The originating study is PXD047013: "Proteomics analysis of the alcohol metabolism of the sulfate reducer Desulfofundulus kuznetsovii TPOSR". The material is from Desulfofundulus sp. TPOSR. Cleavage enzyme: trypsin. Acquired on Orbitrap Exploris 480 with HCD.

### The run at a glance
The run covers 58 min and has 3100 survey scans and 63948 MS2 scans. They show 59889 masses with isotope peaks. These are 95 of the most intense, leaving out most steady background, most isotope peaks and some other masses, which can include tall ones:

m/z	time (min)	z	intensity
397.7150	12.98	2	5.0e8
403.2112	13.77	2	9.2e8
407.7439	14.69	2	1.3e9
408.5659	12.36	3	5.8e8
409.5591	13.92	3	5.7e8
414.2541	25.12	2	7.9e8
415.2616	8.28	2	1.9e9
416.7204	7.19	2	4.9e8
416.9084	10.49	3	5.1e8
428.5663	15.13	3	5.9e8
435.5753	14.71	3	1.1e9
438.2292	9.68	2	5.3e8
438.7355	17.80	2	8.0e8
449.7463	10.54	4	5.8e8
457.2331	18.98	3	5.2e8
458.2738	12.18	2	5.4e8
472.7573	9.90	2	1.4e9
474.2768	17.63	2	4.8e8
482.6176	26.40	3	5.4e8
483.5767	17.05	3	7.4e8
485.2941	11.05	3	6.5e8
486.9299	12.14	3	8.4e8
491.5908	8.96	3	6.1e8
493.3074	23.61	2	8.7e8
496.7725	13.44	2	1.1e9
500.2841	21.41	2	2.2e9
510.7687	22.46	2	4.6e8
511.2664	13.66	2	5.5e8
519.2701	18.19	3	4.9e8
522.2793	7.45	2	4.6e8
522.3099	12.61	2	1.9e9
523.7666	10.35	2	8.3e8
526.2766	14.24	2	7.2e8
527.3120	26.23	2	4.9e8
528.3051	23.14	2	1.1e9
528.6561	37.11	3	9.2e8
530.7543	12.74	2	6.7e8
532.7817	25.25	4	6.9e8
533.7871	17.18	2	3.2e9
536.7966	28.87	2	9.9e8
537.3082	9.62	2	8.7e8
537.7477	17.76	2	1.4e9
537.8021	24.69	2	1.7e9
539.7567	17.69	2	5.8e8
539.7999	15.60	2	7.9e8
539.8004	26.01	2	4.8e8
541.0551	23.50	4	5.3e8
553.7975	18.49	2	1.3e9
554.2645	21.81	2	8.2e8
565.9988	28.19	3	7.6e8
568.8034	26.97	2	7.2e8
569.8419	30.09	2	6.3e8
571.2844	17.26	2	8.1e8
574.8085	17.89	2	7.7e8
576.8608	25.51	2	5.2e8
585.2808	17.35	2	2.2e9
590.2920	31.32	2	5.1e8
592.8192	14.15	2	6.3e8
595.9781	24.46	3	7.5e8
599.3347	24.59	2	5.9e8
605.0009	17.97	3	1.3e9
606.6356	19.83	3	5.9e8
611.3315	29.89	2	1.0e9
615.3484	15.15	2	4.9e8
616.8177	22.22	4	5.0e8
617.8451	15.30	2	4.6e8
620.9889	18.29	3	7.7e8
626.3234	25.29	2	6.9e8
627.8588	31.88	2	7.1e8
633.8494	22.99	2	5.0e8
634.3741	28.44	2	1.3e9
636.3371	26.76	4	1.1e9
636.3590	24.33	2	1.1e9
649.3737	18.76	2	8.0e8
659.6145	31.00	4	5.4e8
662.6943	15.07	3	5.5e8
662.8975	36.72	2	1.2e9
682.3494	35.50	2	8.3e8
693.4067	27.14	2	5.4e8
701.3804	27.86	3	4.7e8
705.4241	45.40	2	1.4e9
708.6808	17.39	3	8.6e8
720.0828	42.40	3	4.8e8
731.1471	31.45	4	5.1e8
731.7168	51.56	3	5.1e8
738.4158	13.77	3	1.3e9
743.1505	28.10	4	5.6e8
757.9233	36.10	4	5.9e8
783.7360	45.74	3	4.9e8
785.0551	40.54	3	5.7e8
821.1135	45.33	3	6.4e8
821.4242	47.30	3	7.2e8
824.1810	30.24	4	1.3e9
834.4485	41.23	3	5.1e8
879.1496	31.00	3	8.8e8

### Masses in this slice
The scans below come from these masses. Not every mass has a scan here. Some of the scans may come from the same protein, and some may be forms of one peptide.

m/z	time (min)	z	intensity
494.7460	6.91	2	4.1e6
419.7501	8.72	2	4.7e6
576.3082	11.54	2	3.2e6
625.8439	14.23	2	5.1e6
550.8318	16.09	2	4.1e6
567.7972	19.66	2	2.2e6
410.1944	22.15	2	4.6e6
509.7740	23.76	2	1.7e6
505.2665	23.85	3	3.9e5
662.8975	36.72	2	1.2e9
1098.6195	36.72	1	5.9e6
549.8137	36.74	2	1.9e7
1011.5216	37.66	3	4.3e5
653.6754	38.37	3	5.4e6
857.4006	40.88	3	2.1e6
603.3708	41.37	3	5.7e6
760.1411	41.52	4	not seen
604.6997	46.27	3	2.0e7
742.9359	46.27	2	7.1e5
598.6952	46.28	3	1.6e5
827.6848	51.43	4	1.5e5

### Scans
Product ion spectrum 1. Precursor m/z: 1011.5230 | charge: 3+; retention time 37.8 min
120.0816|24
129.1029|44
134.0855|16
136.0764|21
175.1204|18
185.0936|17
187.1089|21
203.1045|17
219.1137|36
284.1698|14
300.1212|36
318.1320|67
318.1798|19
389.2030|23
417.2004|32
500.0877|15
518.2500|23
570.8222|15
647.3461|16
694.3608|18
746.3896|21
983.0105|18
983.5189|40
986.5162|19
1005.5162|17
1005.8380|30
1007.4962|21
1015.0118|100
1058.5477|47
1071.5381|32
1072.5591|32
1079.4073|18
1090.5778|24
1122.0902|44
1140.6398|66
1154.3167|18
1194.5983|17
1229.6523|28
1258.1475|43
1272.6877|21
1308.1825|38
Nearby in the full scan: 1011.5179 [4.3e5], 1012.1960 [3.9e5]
Annotation:
ion	m/z
y18++	1015.0118
b3	318.1320
y10	1140.6398
y20++	1122.0902
y1-H2O	129.1029
y18-CH4SO++ 13C	983.5189
y24++	1308.1825
b3-H2O	300.1212
b4	417.2004
y19++	1071.5381
b12	1229.6523
b5	518.2500
a4	389.2030
y18-CH4SO++	983.0105
prec-NH3+++	1005.5162
b2	203.1045
b2-H2O	185.0936
y10++	570.8222
Peptide matches:
  TTDVTGTITLPEGVEM(ox)VMPGDNVRLEIK as its M+1 isotope (confidence 0.45)
  TTDVTGTITLPEGVEMVM(ox)PGDNVRLEIK as its M+1 isotope (confidence 0.40)
The peaks do not settle the modification site.
Source protein: Elongation factor Tu (tuf, A0A1M6M036, Desulfofundulus thermosubterraneus)

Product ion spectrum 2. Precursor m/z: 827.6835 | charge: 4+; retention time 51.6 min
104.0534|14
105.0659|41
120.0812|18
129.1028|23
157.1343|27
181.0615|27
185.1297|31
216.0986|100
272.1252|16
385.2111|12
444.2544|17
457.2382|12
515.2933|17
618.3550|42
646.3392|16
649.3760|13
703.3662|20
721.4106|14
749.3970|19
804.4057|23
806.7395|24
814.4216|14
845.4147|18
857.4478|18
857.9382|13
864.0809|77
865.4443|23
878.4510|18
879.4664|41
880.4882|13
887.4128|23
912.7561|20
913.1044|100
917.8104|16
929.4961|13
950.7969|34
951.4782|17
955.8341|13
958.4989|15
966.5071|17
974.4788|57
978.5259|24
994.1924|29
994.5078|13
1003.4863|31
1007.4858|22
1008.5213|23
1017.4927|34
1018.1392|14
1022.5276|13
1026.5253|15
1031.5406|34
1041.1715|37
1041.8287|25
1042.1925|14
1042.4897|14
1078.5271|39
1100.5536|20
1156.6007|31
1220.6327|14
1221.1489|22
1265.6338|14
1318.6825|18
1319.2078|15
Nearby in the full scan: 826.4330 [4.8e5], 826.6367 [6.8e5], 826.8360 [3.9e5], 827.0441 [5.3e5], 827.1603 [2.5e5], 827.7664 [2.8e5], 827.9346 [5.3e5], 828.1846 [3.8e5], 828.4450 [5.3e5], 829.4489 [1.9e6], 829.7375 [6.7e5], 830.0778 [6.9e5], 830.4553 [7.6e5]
Annotation:
ion	m/z
b2	216.0986
y6	618.3550
y24+++	879.4664
y10	1078.5271
y28+++	1031.5406
y21++	1156.6007
y9	1007.4858
y7	749.3970
y24++	1318.6825
y8	878.4510
y16++	857.4478
y25+++	917.8104
b17++	958.4989
y19-H2O++	1026.5253
imm M	104.0534
y22++	1220.6327
b15-NH3++	857.9382
b18++	1022.5276
Peptide matches:
  SQLDIDPVQLEVTRHALQSVAEEMGATLTR (confidence 0.90)
Source protein: N-methylhydantoinase B (SAMN02745219_00377, A0A1M6BBF4, Desulfofundulus thermosubterraneus)

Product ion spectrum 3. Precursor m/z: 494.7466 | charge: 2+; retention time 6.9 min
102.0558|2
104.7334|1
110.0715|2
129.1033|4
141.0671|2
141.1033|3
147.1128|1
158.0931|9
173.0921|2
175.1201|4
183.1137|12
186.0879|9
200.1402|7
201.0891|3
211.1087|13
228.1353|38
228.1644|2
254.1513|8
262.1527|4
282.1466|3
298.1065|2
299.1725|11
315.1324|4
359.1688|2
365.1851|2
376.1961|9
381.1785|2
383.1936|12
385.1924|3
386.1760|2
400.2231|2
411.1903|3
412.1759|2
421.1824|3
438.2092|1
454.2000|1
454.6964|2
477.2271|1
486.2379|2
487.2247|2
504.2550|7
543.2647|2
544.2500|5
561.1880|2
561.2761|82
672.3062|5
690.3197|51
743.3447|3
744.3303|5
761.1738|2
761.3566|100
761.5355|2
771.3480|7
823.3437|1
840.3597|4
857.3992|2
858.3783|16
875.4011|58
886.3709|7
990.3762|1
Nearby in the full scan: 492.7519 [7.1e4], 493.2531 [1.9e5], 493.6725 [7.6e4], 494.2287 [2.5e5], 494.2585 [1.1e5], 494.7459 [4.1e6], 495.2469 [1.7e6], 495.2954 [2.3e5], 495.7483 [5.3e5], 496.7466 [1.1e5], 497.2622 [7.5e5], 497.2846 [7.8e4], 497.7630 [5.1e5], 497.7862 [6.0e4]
Annotation:
ion	m/z
y7	761.3566
y5	561.2761
y8	875.4011
y6	690.3197
b2	228.1353
y8-NH3	858.3783
b2-NH3	211.1087
b3	299.1725
internal NA	186.0879
y1-NH3	158.0931
y3	376.1961
a2	200.1402
y4	504.2550
y5-NH3	544.2500
y7-NH3	744.3303
y6-H2O	672.3062
y2	262.1527
y1	175.1201
internal NAE	315.1324
b3-NH3	282.1466
internal AE	201.0891
y7-H2O	743.3447
b4-NH3	411.1903
y3-NH3	359.1688
prec-NH3++	486.2379
y4-NH3	487.2247
y5-H2O	543.2647
internal AE-CO	173.0921
y7++	381.1785
imm E	102.0558
Peptide matches:
  INAEGQNSR (confidence 0.99)
Source protein: Glycerol-3-phosphate dehydrogenase [NAD(P)+] (gpsA, A0A1M6HIE7, Desulfofundulus thermosubterraneus)

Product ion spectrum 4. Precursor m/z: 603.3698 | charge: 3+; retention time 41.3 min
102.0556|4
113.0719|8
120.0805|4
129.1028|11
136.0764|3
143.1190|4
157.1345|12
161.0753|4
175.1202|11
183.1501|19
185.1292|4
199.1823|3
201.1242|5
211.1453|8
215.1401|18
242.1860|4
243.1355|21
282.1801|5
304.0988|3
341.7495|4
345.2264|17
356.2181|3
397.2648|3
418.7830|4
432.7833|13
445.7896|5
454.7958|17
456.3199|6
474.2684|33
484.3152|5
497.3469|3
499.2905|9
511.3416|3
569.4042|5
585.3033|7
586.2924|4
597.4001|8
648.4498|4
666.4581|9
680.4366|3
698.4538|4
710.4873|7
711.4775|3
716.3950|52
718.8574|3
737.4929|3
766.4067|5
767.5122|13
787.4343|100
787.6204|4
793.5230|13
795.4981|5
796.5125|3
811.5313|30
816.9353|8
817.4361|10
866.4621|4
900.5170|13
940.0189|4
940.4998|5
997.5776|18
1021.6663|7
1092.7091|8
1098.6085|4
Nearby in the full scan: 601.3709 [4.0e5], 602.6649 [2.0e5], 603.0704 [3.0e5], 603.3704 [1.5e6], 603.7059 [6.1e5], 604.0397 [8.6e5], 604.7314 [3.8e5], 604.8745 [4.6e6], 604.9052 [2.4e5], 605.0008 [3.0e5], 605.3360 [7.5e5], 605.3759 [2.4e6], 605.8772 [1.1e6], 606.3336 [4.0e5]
Annotation:
ion	m/z
y7	787.4343
y6	716.3950
y4	474.2684
b7	811.5313
b2	243.1355
internal PI-CO	183.1501
a2	215.1401
y9	997.5776
b8++	454.7958
y3	345.2264
y8	900.5170
b7-H2O	793.5230
internal IA-CO	157.1345
y1	175.1202
y9++	499.2905
b5	597.4001
internal PI	211.1453
b10	1092.7091
b9	1021.6663
y5-H2O	585.3033
b6	710.4873
a4	456.3199
b8-H2O++	445.7896
internal PIA	282.1801
b4	484.3152
a5	569.4042
y10	1098.6085
y5-NH3	586.2924
internal IK	242.1860
internal IA	185.1292
imm E	102.0556
b3	356.2181
b9++	511.3416
b7-H2O++	397.2648
Peptide matches:
  LEIKLITPIAIEEGLR (confidence 0.99)
Source protein: Elongation factor Tu (tuf, A0A1M6M036, Desulfofundulus thermosubterraneus)

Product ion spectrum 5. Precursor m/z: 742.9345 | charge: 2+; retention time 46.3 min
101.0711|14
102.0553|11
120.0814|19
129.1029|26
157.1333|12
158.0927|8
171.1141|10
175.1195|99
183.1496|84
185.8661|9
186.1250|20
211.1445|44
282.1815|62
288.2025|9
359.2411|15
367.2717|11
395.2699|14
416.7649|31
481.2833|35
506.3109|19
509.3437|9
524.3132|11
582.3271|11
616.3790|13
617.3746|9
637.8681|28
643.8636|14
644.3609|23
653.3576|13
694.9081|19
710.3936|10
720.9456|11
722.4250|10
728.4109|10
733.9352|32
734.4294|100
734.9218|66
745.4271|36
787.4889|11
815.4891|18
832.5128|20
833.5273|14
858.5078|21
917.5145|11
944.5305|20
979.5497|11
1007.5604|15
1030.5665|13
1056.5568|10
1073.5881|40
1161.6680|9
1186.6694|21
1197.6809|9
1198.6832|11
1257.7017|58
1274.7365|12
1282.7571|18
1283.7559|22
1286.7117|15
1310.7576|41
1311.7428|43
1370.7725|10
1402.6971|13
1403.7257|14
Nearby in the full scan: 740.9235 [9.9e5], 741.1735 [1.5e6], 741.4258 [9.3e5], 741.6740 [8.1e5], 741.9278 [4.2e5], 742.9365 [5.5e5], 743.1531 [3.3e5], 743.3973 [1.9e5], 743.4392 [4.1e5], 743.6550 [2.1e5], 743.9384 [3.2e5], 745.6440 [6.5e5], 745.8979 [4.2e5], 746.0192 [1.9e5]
Annotation:
ion	m/z
prec-NH3++	734.4294
y1	175.1195
a2	183.1496
b3	282.1815
y11-NH3	1257.7017
b2	211.1445
b12	1310.7576
y9-NH3	1073.5881
y8++	481.2833
prec-H2O++	733.9352
y7++	416.7649
y11++	637.8681
a12 13C	1283.7559
y10-NH3	1186.6694
y7	832.5128
y8-NH3	944.5305
y4	506.3109
imm F	120.0814
y7-NH3	815.4891
a12	1282.7571
y3	359.2411
b4	395.2699
b6	653.3576
y11	1274.7365
a4	367.2717
imm E	102.0553
b5	524.3132
b9	979.5497
b11 13C	1198.6832
internal GL	171.1141
y12-NH3	1370.7725
b11	1197.6809
y2	288.2025
y1-NH3	158.0927
Peptide matches:
  PIAIEEGLRFAIR (confidence 0.99)
Source protein: Elongation factor Tu (tuf, A0A1M6M036, Desulfofundulus thermosubterraneus)

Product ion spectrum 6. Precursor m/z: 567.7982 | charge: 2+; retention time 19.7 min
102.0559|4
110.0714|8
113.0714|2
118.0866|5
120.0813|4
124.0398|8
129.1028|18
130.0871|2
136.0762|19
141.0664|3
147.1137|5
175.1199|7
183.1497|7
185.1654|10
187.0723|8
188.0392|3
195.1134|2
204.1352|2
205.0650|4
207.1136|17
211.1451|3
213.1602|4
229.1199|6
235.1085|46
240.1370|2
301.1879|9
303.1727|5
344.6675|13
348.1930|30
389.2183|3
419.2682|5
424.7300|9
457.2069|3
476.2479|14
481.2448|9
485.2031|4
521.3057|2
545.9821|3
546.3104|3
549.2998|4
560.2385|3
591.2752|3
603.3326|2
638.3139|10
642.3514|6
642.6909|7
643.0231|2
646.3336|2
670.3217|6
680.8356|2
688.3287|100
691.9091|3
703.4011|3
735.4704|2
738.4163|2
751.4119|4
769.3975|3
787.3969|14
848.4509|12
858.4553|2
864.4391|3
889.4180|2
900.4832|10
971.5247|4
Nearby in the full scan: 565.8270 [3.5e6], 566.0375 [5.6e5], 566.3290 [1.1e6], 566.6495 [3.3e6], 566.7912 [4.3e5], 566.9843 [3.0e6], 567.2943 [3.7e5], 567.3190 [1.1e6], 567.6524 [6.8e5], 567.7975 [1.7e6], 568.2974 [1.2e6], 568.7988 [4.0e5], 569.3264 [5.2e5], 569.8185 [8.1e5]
Annotation:
ion	m/z
y8	688.3287
b2	235.1085
b3	348.1930
imm Y	136.0762
y1-H2O	129.1028
a2	207.1136
y9	787.3969
y6	476.2479
y8++	344.6675
internal LV-CO	185.1654
y10	900.4832
y8-H2O	670.3217
y1	147.1137
internal LV	213.1602
internal PDSGGA	485.2031
y11	971.5247
y7	591.2752
y5	389.2183
y2	204.1352
y1-NH3	130.0871
Peptide matches:
  YALVPDSGGAGK (confidence 0.99)
Source protein: N-methylhydantoinase B (SAMN02745219_00377, A0A1M6BBF4, Desulfofundulus thermosubterraneus)

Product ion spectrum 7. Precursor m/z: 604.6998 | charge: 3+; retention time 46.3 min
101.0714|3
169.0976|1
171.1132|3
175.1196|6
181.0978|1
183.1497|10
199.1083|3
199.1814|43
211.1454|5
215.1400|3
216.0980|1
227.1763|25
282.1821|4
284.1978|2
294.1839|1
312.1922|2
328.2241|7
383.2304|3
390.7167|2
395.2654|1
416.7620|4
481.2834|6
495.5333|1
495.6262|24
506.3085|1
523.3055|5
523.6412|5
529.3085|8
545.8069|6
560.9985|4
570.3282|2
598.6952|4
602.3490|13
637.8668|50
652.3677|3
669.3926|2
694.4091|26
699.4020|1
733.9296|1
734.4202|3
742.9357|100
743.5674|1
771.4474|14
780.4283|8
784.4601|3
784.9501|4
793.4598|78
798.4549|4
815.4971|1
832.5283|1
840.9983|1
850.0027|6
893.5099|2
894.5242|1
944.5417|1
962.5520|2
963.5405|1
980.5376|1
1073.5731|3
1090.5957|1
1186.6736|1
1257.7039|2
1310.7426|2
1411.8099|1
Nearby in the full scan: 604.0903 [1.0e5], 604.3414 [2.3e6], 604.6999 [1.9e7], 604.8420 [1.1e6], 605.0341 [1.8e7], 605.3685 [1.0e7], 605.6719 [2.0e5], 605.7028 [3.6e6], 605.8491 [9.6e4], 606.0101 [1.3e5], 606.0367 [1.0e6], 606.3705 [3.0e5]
Relative to scan 5, the neutral mass is about 327.22 Da heavier. The two peak together, so the shorter may have broken off the longer in the ion source. Shared peaks include that scan's y1, y4, y7++, y8++ and y11++.
Annotation:
ion	m/z
y13++	742.9357
y14++	793.4598
y11++	637.8668
a2	199.1814
y12++	694.4091
b2	227.1763
y13+++	495.6262
y10++	602.3490
internal PI-CO	183.1497
y14+++	529.3085
b3	328.2241
y15++	850.0027
y9++	545.8069
y8++	481.2834
y1	175.1196
internal PI	211.1454
internal PIA	282.1821
y14-NH3++	784.9501
y7++	416.7620
prec-H2O+++	598.6952
internal TPIA	383.2304
internal TP	199.1083
internal IT	215.1400
y9-NH3	1073.5731
y13-NH3++	734.4202
y14-H2O++	784.4601
internal GL	171.1132
b9-H2O	962.5520
y11-NH3	1257.7039
internal ITP	312.1922
y8-NH3	944.5417
internal PIAI	395.2654
y15-H2O++	840.9983
y4	506.3085
y9	1090.5957
internal TP-H2O	181.0978
internal ITP-H2O	294.1839
y7-NH3	815.4971
y13-H2O++	733.9296
Peptide matches:
  LITPIAIEEGLRFAIR (confidence 0.99)
Source protein: Elongation factor Tu (tuf, A0A1M6M036, Desulfofundulus thermosubterraneus)

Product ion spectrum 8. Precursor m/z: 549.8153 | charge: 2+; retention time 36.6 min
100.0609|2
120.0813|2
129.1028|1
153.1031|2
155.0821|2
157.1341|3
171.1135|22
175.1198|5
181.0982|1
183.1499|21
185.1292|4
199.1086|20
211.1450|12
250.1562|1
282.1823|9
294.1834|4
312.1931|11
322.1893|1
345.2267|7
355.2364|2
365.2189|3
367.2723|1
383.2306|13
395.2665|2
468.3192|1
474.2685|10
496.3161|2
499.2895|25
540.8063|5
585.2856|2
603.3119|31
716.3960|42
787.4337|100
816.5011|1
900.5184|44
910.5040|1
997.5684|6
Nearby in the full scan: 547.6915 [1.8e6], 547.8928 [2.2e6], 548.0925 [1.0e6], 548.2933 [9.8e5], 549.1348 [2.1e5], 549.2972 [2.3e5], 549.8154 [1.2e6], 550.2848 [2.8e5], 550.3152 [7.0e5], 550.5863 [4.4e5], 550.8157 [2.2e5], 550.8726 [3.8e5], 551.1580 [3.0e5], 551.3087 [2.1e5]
Against scan 4, the neutral mass is about 709.47 Da lighter. Shared peaks include that scan's y1, y3, y4, y6, y7, y8, y9 and y9++. Moved by the same mass: scan 4's b9 to 312.1931 (b3 here), b10 to 383.2306 (b4 here).
Annotation:
ion	m/z
y7	787.4337
y8	900.5184
y6	716.3960
y5	603.3119
y9++	499.2895
a2	171.1135
internal PI-CO	183.1499
b2	199.1086
b4	383.2306
internal PI	211.1450
b3	312.1931
y4	474.2685
internal PIA	282.1823
y3	345.2267
y9	997.5684
prec-H2O++	540.8063
y1	175.1198
b3-H2O	294.1834
internal IA	185.1292
b4-H2O	365.2189
internal IA-CO	157.1341
internal PIAI	395.2665
b5	496.3161
a4	355.2364
b2-H2O	181.0982
a5	468.3192
Peptide matches:
  TPIAIEEGLR (confidence 0.99)
Source protein: Elongation factor Tu (tuf, A0A1M6M036, Desulfofundulus thermosubterraneus)

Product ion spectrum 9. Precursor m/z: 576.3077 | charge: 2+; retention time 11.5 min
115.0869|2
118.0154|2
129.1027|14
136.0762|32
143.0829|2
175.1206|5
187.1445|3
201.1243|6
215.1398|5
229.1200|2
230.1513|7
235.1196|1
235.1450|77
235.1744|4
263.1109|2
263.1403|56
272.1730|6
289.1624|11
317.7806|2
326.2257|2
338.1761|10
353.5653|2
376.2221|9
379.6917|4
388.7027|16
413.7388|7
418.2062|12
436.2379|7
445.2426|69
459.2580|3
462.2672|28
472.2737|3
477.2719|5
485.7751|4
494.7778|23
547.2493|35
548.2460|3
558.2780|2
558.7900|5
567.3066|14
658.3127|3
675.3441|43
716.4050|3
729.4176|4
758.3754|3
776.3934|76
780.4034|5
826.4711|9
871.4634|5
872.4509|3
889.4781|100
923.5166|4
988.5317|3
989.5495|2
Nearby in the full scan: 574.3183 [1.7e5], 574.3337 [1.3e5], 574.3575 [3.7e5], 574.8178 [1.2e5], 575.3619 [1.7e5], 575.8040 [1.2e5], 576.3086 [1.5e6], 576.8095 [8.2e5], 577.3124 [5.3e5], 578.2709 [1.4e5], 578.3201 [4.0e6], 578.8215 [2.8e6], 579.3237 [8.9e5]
Annotation:
ion	m/z
y8	889.4781
a2	235.1450
y7	776.3934
y8++	445.2426
b2	263.1403
y6	675.3441
y5	547.2493
imm Y	136.0762
y9++	494.7778
y7++	388.7027
prec-H2O++	567.3066
y4	418.2062
y3	289.1624
y6++	338.1761
b3	376.2221
y8-H2O++	436.2379
internal TK	230.1513
y1	175.1206
b4	477.2719
y8-H2O	871.4634
internal LT	215.1398
y9-H2O++	485.7751
y7-H2O++	379.6917
b4-H2O	459.2580
internal LT-CO	187.1445
y7-H2O	758.3754
y8-NH3	872.4509
y6-NH3	658.3127
b6-H2O	716.4050
Peptide matches:
  YVLTKEEGGR (confidence 0.99)
Source protein: Elongation factor Tu (tuf, A0A1M6M036, Desulfofundulus thermosubterraneus)

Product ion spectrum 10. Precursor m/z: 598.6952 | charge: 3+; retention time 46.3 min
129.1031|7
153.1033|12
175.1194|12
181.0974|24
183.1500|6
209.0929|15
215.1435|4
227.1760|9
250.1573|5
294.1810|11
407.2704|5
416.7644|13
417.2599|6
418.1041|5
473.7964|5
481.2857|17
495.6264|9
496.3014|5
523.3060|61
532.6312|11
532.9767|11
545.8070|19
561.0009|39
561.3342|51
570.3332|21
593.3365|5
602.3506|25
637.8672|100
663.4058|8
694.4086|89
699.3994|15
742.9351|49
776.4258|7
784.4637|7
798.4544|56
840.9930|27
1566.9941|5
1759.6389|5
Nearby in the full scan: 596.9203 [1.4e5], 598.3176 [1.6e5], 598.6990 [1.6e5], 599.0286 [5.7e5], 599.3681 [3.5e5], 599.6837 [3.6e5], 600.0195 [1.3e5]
Relative to scan 7, this peptide measures about 18.01 Da lighter. Recurring here: scan 7's y7++, y8++, y9++, y10++, y11++, y12++, y13++ and y13+++. Moved by the same mass, divided by the ion's charge: scan 7's y14++ to 784.4637, y14+++ to 523.3060, y15++ to 840.9930.
Annotation:
ion	m/z
y11++	637.8672
y12++	694.4086
y14+++	523.3060
y15+++ 13C	561.3342
y13++	742.9351
y15+++	561.0009
y15++	840.9930
y10++	602.3506
internal T(-h2o)P	181.0974
y9++	545.8070
y8++	481.2857
y7++	416.7644
y1	175.1194
internal T(-h2o)P-CO	153.1033
internal IT(-h2o)P	294.1810
y13+++	495.6264
b2	227.1760
y14++	784.4637
internal LRF	417.2599
y10-H2O++	593.3365
b4	407.2704
Peptide matches:
  LIT(-h2o)PIAIEEGLRFAIR (confidence 0.90)
Source protein: Elongation factor Tu (tuf, A0A1M6M036, Desulfofundulus thermosubterraneus)

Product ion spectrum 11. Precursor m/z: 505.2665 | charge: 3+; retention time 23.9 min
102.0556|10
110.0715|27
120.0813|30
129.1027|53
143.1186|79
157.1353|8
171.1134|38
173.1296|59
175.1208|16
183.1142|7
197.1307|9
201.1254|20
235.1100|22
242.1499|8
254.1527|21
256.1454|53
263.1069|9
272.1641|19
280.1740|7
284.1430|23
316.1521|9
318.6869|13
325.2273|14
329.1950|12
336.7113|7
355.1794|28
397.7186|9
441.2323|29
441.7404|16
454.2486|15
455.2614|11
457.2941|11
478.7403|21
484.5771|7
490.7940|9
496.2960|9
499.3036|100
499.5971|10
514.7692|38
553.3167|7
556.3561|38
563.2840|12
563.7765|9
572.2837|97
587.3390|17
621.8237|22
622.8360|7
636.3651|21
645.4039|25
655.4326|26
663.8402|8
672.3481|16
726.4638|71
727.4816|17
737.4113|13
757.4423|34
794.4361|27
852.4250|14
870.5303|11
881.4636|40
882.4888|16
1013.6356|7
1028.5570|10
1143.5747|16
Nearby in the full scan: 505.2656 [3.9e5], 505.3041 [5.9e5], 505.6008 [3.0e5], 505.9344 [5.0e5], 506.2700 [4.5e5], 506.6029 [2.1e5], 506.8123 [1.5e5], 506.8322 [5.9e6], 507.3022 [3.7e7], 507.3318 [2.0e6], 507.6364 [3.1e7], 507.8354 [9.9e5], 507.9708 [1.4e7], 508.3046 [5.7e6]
Annotation:
ion	m/z
y4	499.3036
y10++	572.2837
a2	143.1186
internal TV-CO	173.1296
y8	881.4636
y9++	514.7692
b2	171.1134
imm F	120.0813
y8++	441.2323
y7	794.4361
imm H	110.0715
internal FS	235.1100
y11++	621.8237
b3-H2O	254.1527
y5	636.3651
internal TV	201.1254
b3	272.1641
y12++	672.3481
y10	1143.5747
y1	175.1208
y5++	318.6869
y6	737.4113
y10-H2O++	563.2840
prec-NH3+++	499.5971
y9	1028.5570
y7++	397.7186
y10-NH3++	563.7765
internal TVD	316.1521
internal DF	263.1069
y12-NH3++	663.8402
internal TV-H2O	183.1142
Peptide matches:
  GLTVDFSGTHPQVR (confidence 0.99)
Source protein: N-methylhydantoinase B (SAMN02745219_00377, A0A1M6BBF4, Desulfofundulus thermosubterraneus)

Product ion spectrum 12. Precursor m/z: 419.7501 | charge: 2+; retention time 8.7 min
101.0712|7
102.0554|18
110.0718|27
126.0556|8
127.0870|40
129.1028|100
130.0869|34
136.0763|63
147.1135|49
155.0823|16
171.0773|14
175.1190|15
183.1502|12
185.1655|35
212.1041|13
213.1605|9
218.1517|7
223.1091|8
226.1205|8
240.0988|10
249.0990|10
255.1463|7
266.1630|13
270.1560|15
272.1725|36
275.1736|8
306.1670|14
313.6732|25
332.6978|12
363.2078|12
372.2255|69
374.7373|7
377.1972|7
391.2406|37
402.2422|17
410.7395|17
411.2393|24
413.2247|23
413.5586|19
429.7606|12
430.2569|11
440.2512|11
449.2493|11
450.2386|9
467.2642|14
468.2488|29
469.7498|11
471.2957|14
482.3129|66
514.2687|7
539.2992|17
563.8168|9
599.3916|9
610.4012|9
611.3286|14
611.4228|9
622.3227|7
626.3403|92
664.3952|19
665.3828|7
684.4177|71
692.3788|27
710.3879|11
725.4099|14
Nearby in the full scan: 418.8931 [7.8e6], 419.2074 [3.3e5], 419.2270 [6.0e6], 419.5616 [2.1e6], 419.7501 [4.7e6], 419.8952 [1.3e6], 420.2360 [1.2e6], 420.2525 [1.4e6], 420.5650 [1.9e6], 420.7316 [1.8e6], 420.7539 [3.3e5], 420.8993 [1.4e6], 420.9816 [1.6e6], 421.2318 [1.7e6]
Annotation:
ion	m/z
y5	626.3403
a2	185.1655
imm H	110.0718
y5++	313.6732
prec-NH3++	411.2393
y3	402.2422
prec-H2O++	410.7395
y4	539.2992
y1	175.1190
y4++	270.1560
y6	725.4099
b6++	332.6978
y6++	363.2078
b2	213.1605
Peptide matches:
  LVSHNLR (confidence 0.90)
Source protein: N-methylhydantoinase B (SAMN02745219_00377, A0A1M6BBF4, Desulfofundulus thermosubterraneus)

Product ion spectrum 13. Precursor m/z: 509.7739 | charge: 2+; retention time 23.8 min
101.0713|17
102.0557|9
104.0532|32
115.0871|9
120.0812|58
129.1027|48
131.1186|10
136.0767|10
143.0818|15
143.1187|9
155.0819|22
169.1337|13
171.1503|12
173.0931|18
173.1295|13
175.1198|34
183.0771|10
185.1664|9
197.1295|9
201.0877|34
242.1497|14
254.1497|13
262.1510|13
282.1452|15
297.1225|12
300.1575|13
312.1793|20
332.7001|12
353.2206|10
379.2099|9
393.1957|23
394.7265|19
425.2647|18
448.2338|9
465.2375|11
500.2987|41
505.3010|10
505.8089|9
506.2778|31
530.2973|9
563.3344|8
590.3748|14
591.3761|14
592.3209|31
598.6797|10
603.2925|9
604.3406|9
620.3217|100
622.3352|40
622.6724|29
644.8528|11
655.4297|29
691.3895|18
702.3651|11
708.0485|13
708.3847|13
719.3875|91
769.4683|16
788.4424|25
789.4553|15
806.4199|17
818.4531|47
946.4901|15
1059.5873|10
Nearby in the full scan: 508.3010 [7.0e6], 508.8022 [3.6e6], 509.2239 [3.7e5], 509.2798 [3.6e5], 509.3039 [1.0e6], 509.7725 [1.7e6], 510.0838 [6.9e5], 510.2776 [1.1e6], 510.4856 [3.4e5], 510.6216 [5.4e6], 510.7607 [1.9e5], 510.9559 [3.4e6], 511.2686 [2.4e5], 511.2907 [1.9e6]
Annotation:
ion	m/z
y5	620.3217
y6	719.3875
y7	818.4531
b2	201.0877
y1	175.1198
imm M	104.0532
y4	506.2778
y3	393.1957
a2	173.0931
b3-H2O	282.1452
b3	300.1575
y2	262.1510
y6-NH3	702.3651
b2-H2O	183.0771
y5-NH3	603.2925
a1	102.0557
Peptide matches:
  EAVVNLMSR (confidence 0.99)
Source protein: Glycerol-3-phosphate dehydrogenase [NAD(P)+] (gpsA, A0A1M6HIE7, Desulfofundulus thermosubterraneus)

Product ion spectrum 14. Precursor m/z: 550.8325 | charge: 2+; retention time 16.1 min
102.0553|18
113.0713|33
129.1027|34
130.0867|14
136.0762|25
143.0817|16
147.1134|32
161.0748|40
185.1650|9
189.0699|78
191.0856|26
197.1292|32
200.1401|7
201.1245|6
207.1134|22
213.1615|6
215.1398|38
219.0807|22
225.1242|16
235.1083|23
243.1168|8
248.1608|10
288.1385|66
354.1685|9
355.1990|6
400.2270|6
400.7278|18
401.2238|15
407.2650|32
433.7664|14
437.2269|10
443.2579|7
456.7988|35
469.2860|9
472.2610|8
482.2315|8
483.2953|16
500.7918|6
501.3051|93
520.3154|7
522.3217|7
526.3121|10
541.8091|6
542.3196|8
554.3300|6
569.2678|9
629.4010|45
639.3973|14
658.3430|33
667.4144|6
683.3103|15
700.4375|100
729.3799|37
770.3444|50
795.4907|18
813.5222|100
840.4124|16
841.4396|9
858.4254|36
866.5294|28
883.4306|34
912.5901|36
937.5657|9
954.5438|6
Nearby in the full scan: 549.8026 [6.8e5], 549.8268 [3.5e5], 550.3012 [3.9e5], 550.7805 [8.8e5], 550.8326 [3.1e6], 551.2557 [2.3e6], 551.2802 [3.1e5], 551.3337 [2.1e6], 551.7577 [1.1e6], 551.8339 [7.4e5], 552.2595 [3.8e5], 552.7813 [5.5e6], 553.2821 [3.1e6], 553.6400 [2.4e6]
Annotation:
ion	m/z
y8	813.5222
y7	700.4375
y5	501.3051
b2	189.0699
b3	288.1385
y6	629.4010
a2	161.0748
y9	912.5901
y9++	456.7988
y1-H2O	129.1027
y1	147.1134
y8++	407.2650
y5-H2O	483.2953
b4	401.2238
y1-NH3	130.0867
internal VL-CO	185.1650
prec-NH3++	542.3196
b5	472.2610
y10++	522.3217
internal AK	200.1401
internal PGSI	355.1990
b10	954.5438
internal VL	213.1615
internal SI	201.1245
Peptide matches:
  GMVLAKPGSIK (confidence 0.99)
Source protein: Elongation factor Tu (tuf, A0A1M6M036, Desulfofundulus thermosubterraneus)

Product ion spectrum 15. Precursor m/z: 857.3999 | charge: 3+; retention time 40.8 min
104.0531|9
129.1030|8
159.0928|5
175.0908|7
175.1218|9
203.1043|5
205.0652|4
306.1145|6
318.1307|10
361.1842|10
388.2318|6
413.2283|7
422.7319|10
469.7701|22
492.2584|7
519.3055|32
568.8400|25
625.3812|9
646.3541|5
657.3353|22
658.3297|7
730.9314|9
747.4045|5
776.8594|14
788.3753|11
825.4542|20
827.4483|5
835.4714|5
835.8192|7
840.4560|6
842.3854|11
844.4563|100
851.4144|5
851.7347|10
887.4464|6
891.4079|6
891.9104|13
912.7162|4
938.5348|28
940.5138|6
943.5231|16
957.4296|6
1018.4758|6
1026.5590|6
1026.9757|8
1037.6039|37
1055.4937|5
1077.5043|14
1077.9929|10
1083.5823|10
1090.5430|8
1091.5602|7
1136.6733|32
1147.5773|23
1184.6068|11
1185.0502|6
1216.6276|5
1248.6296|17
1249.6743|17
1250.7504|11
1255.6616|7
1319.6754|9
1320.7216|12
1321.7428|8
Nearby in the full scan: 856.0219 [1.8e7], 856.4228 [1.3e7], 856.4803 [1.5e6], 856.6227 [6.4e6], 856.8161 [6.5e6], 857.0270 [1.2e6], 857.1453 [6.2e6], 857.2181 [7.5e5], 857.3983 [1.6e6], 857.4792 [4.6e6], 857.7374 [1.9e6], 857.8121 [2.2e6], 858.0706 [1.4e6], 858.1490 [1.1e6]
Annotation:
ion	m/z
y6	657.3353
y20++	1077.5043
y7	788.3753
prec-NH3+++	851.7347
b3	318.1307
y1	175.1218
imm M	104.0531
y19++	1026.9757
y9	1018.4758
y16++	891.4079
y8	887.4464
y3	388.2318
b2	203.1043
Peptide matches:
  TTDVTGTITLPEGVEMVMPGDNVR plus a calcium ion in place of two protons (+37.947 Da), site not determined (confidence 0.40)
  something else (confidence 0.60)
Source protein: Elongation factor Tu (tuf, A0A1M6M036, Desulfofundulus thermosubterraneus), if the peptide is right

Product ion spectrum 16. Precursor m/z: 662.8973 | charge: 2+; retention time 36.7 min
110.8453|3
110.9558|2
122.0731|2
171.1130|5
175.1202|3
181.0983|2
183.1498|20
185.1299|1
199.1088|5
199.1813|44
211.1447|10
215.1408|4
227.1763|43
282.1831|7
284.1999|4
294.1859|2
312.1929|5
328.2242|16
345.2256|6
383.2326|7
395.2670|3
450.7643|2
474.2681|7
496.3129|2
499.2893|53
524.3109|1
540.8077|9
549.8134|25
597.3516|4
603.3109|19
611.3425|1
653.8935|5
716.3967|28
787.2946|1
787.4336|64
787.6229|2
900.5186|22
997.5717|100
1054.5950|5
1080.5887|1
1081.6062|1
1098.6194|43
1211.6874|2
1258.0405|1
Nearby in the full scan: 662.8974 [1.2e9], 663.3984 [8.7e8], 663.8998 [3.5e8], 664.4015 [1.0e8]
Compared with scan 8, the neutral mass is about 226.16 Da heavier. The two peak together, so the shorter may have broken off the longer in the ion source. The peaks in common include that scan's y3, y4, y5, y6, y7, y8, y9 and y9++.
Annotation:
ion	m/z
y9	997.5717
y7	787.4336
y9++	499.2893
a2	199.1813
b2	227.1763
y10	1098.6194
y6	716.3967
y10++	549.8134
y8	900.5186
internal PI-CO	183.1498
y5	603.3109
b3	328.2242
internal PI	211.1447
y10-H2O++	540.8077
y4	474.2681
internal PIA	282.1831
internal TPIA	383.2326
y3	345.2256
prec-H2O++	653.8935
internal ITP	312.1929
internal TP	199.1088
internal GL	171.1130
y11-H2O++	597.3516
internal IT	215.1408
y1	175.1202
internal PIAI	395.2670
internal TP-H2O	181.0983
y8++	450.7643
internal IA	185.1299
internal PIAIE	524.3109
Peptide matches:
  LITPIAIEEGLR (confidence 0.99)
Source protein: Elongation factor Tu (tuf, A0A1M6M036, Desulfofundulus thermosubterraneus)

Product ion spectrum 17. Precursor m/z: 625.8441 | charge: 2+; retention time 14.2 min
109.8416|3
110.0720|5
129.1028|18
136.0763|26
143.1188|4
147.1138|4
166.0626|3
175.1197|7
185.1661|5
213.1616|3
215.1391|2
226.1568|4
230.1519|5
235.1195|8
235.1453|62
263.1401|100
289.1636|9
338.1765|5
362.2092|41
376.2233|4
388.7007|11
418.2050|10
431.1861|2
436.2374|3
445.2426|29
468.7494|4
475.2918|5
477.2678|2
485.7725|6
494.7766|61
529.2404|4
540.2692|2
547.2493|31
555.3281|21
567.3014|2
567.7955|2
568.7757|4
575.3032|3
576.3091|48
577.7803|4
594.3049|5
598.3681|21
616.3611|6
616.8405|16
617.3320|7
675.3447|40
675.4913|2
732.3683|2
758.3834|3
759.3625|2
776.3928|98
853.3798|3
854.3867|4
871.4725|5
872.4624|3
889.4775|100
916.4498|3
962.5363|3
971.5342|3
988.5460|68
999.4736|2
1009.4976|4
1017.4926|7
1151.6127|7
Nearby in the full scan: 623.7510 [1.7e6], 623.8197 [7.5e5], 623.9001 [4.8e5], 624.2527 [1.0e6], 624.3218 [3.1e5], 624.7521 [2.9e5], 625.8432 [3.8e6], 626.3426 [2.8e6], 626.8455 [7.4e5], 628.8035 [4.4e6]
Against scan 9, the neutral mass is about 99.07 Da heavier. Shared peaks include that scan's y5, y6, y6++, y7, y7++, y8, y8++ and y9++. Moved by the same mass: scan 9's b2 to 362.2092 (b3 here), b3 to 475.2918 (b4 here).
Annotation:
ion	m/z
b2	263.1401
y8	889.4775
y7	776.3928
y9	988.5460
a2	235.1453
y9++	494.7766
y10++	576.3091
b3	362.2092
y6	675.3447
y5	547.2493
y8++	445.2426
imm Y	136.0763
prec-H2O++	616.8405
y7++	388.7007
y4	418.2050
y3	289.1636
prec-NH3++	617.3320
y1	175.1197
y10	1151.6127
y9-H2O++	485.7725
b4	475.2918
internal VL-CO	185.1661
y6++	338.1765
y8-H2O	871.4725
internal TK	230.1519
y5-H2O	529.2404
internal YVL	376.2233
internal VL	213.1616
y8-H2O++	436.2374
y7-H2O	758.3834
y10-H2O++	567.3014
y7-NH3	759.3625
y10-NH3++	567.7955
internal LT	215.1391
Peptide matches:
  VYVLTKEEGGR (confidence 0.99)
Source protein: Elongation factor Tu (tuf, A0A1M6M036, Desulfofundulus thermosubterraneus)

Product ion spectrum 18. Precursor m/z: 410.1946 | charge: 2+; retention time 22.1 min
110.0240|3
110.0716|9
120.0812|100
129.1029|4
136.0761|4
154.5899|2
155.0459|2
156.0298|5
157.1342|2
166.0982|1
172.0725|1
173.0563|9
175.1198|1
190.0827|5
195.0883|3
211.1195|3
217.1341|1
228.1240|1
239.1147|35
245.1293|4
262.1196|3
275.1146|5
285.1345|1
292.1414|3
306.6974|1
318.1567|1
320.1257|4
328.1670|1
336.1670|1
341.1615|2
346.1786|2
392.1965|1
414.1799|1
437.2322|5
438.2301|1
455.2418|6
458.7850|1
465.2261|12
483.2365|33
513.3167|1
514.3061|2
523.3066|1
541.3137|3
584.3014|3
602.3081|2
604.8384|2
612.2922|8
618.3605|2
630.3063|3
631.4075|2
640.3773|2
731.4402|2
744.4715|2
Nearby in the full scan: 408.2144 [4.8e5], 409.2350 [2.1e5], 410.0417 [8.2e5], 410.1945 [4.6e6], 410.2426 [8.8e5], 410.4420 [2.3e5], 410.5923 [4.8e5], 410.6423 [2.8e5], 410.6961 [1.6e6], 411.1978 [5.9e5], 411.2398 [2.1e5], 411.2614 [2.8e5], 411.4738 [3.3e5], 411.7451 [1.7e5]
Annotation:
ion	m/z
imm F	120.0812
b2	239.1147
b4	483.2365
b4-H2O	465.2261
y2-NH3	173.0563
imm H	110.0716
b5-H2O	612.2922
a4	455.2418
y2	190.0827
y3-NH3	320.1257
internal PF	245.1293
b5	630.3063
internal FN	262.1196
a2	211.1195
internal TPF	346.1786
a5	602.3081
internal PF-CO	217.1341
b3-H2O	318.1567
internal PFF	392.1965
b3	336.1670
y2-H2O	172.0725
internal TPF-H2O	328.1670
Peptide matches:
  HTPFFNG (confidence 0.85)
  something else (confidence 0.15)
Source protein: Elongation factor Tu (tuf, A0A1M6M036, Desulfofundulus thermosubterraneus)

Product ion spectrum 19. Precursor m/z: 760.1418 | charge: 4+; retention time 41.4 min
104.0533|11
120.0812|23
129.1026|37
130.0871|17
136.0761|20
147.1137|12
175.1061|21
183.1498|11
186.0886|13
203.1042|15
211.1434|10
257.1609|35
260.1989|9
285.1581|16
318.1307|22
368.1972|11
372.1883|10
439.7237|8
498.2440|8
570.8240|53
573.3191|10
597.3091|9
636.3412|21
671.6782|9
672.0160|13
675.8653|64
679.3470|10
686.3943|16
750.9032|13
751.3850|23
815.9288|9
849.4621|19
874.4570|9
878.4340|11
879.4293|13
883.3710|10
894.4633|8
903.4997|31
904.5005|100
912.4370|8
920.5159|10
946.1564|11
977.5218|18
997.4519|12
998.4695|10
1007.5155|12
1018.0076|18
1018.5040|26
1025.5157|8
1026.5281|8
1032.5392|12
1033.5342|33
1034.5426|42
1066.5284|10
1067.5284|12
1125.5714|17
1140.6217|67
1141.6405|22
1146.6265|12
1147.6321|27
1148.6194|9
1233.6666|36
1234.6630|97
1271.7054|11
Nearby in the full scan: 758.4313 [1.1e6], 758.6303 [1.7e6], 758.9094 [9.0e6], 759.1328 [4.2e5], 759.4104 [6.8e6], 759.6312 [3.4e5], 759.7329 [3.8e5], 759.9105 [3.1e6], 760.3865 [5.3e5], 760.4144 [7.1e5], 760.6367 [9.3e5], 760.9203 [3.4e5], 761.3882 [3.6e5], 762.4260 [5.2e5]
Annotation: no assignments
Peptide matches: not identified

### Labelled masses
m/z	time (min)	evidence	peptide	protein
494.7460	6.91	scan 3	INAEGQNSR	gpsA
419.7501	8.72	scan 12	LVSHNLR	N-methylhydantoinase B (A0A1M6BBF4)
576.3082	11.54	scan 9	YVLTKEEGGR	tuf
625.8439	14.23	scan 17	VYVLTKEEGGR	tuf
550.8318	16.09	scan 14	GMVLAKPGSIK	tuf
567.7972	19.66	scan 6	YALVPDSGGAGK	N-methylhydantoinase B (A0A1M6BBF4)
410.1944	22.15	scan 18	HTPFFNG	tuf
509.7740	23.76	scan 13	EAVVNLMSR	gpsA
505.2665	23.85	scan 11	GLTVDFSGTHPQVR	N-methylhydantoinase B (A0A1M6BBF4)
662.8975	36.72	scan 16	LITPIAIEEGLR	tuf
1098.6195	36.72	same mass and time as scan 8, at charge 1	TPIAIEEGLR	tuf
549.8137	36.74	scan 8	TPIAIEEGLR	tuf
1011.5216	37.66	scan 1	TTDVTGTITLPEGVEM(ox)VMPGDNVRLEIK as its M+1 isotope (site uncertain)	tuf
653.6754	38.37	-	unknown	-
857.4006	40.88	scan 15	TTDVTGTITLPEGVEMVMPGDNVR plus a calcium ion in place of two protons (+37.947 Da), site not determined (only a guess)	tuf, if the peptide is right
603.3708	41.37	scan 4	LEIKLITPIAIEEGLR	tuf
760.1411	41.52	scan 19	unknown	-
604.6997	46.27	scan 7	LITPIAIEEGLRFAIR	tuf
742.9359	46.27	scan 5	PIAIEEGLRFAIR	tuf
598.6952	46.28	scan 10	LIT(-h2o)PIAIEEGLRFAIR	tuf
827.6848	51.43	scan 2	SQLDIDPVQLEVTRHALQSVAEEMGATLTR	N-methylhydantoinase B (A0A1M6BBF4)

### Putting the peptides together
- Scans 1, 4, 5, 7, 8, 9, 10, 14, 16, 17 and 18: 10 peptides of Elongation factor Tu (tuf, A0A1M6M036, Desulfofundulus thermosubterraneus). These scans cover residues 296-306, 315-332 and 341-384 of its 400 residues. Scan 15 may belong here too.
- Scans 2, 6, 11 and 12: 4 peptides of N-methylhydantoinase B (SAMN02745219_00377, A0A1M6BBF4, Desulfofundulus thermosubterraneus). These scans cover residues 2-31, 171-177, 267-280 and 433-444 of its 609 residues.
- Scans 3 and 13: 2 peptides of Glycerol-3-phosphate dehydrogenase [NAD(P)+] (gpsA, A0A1M6HIE7, Desulfofundulus thermosubterraneus). These scans cover residues 44-52 and 323-331 of its 353 residues.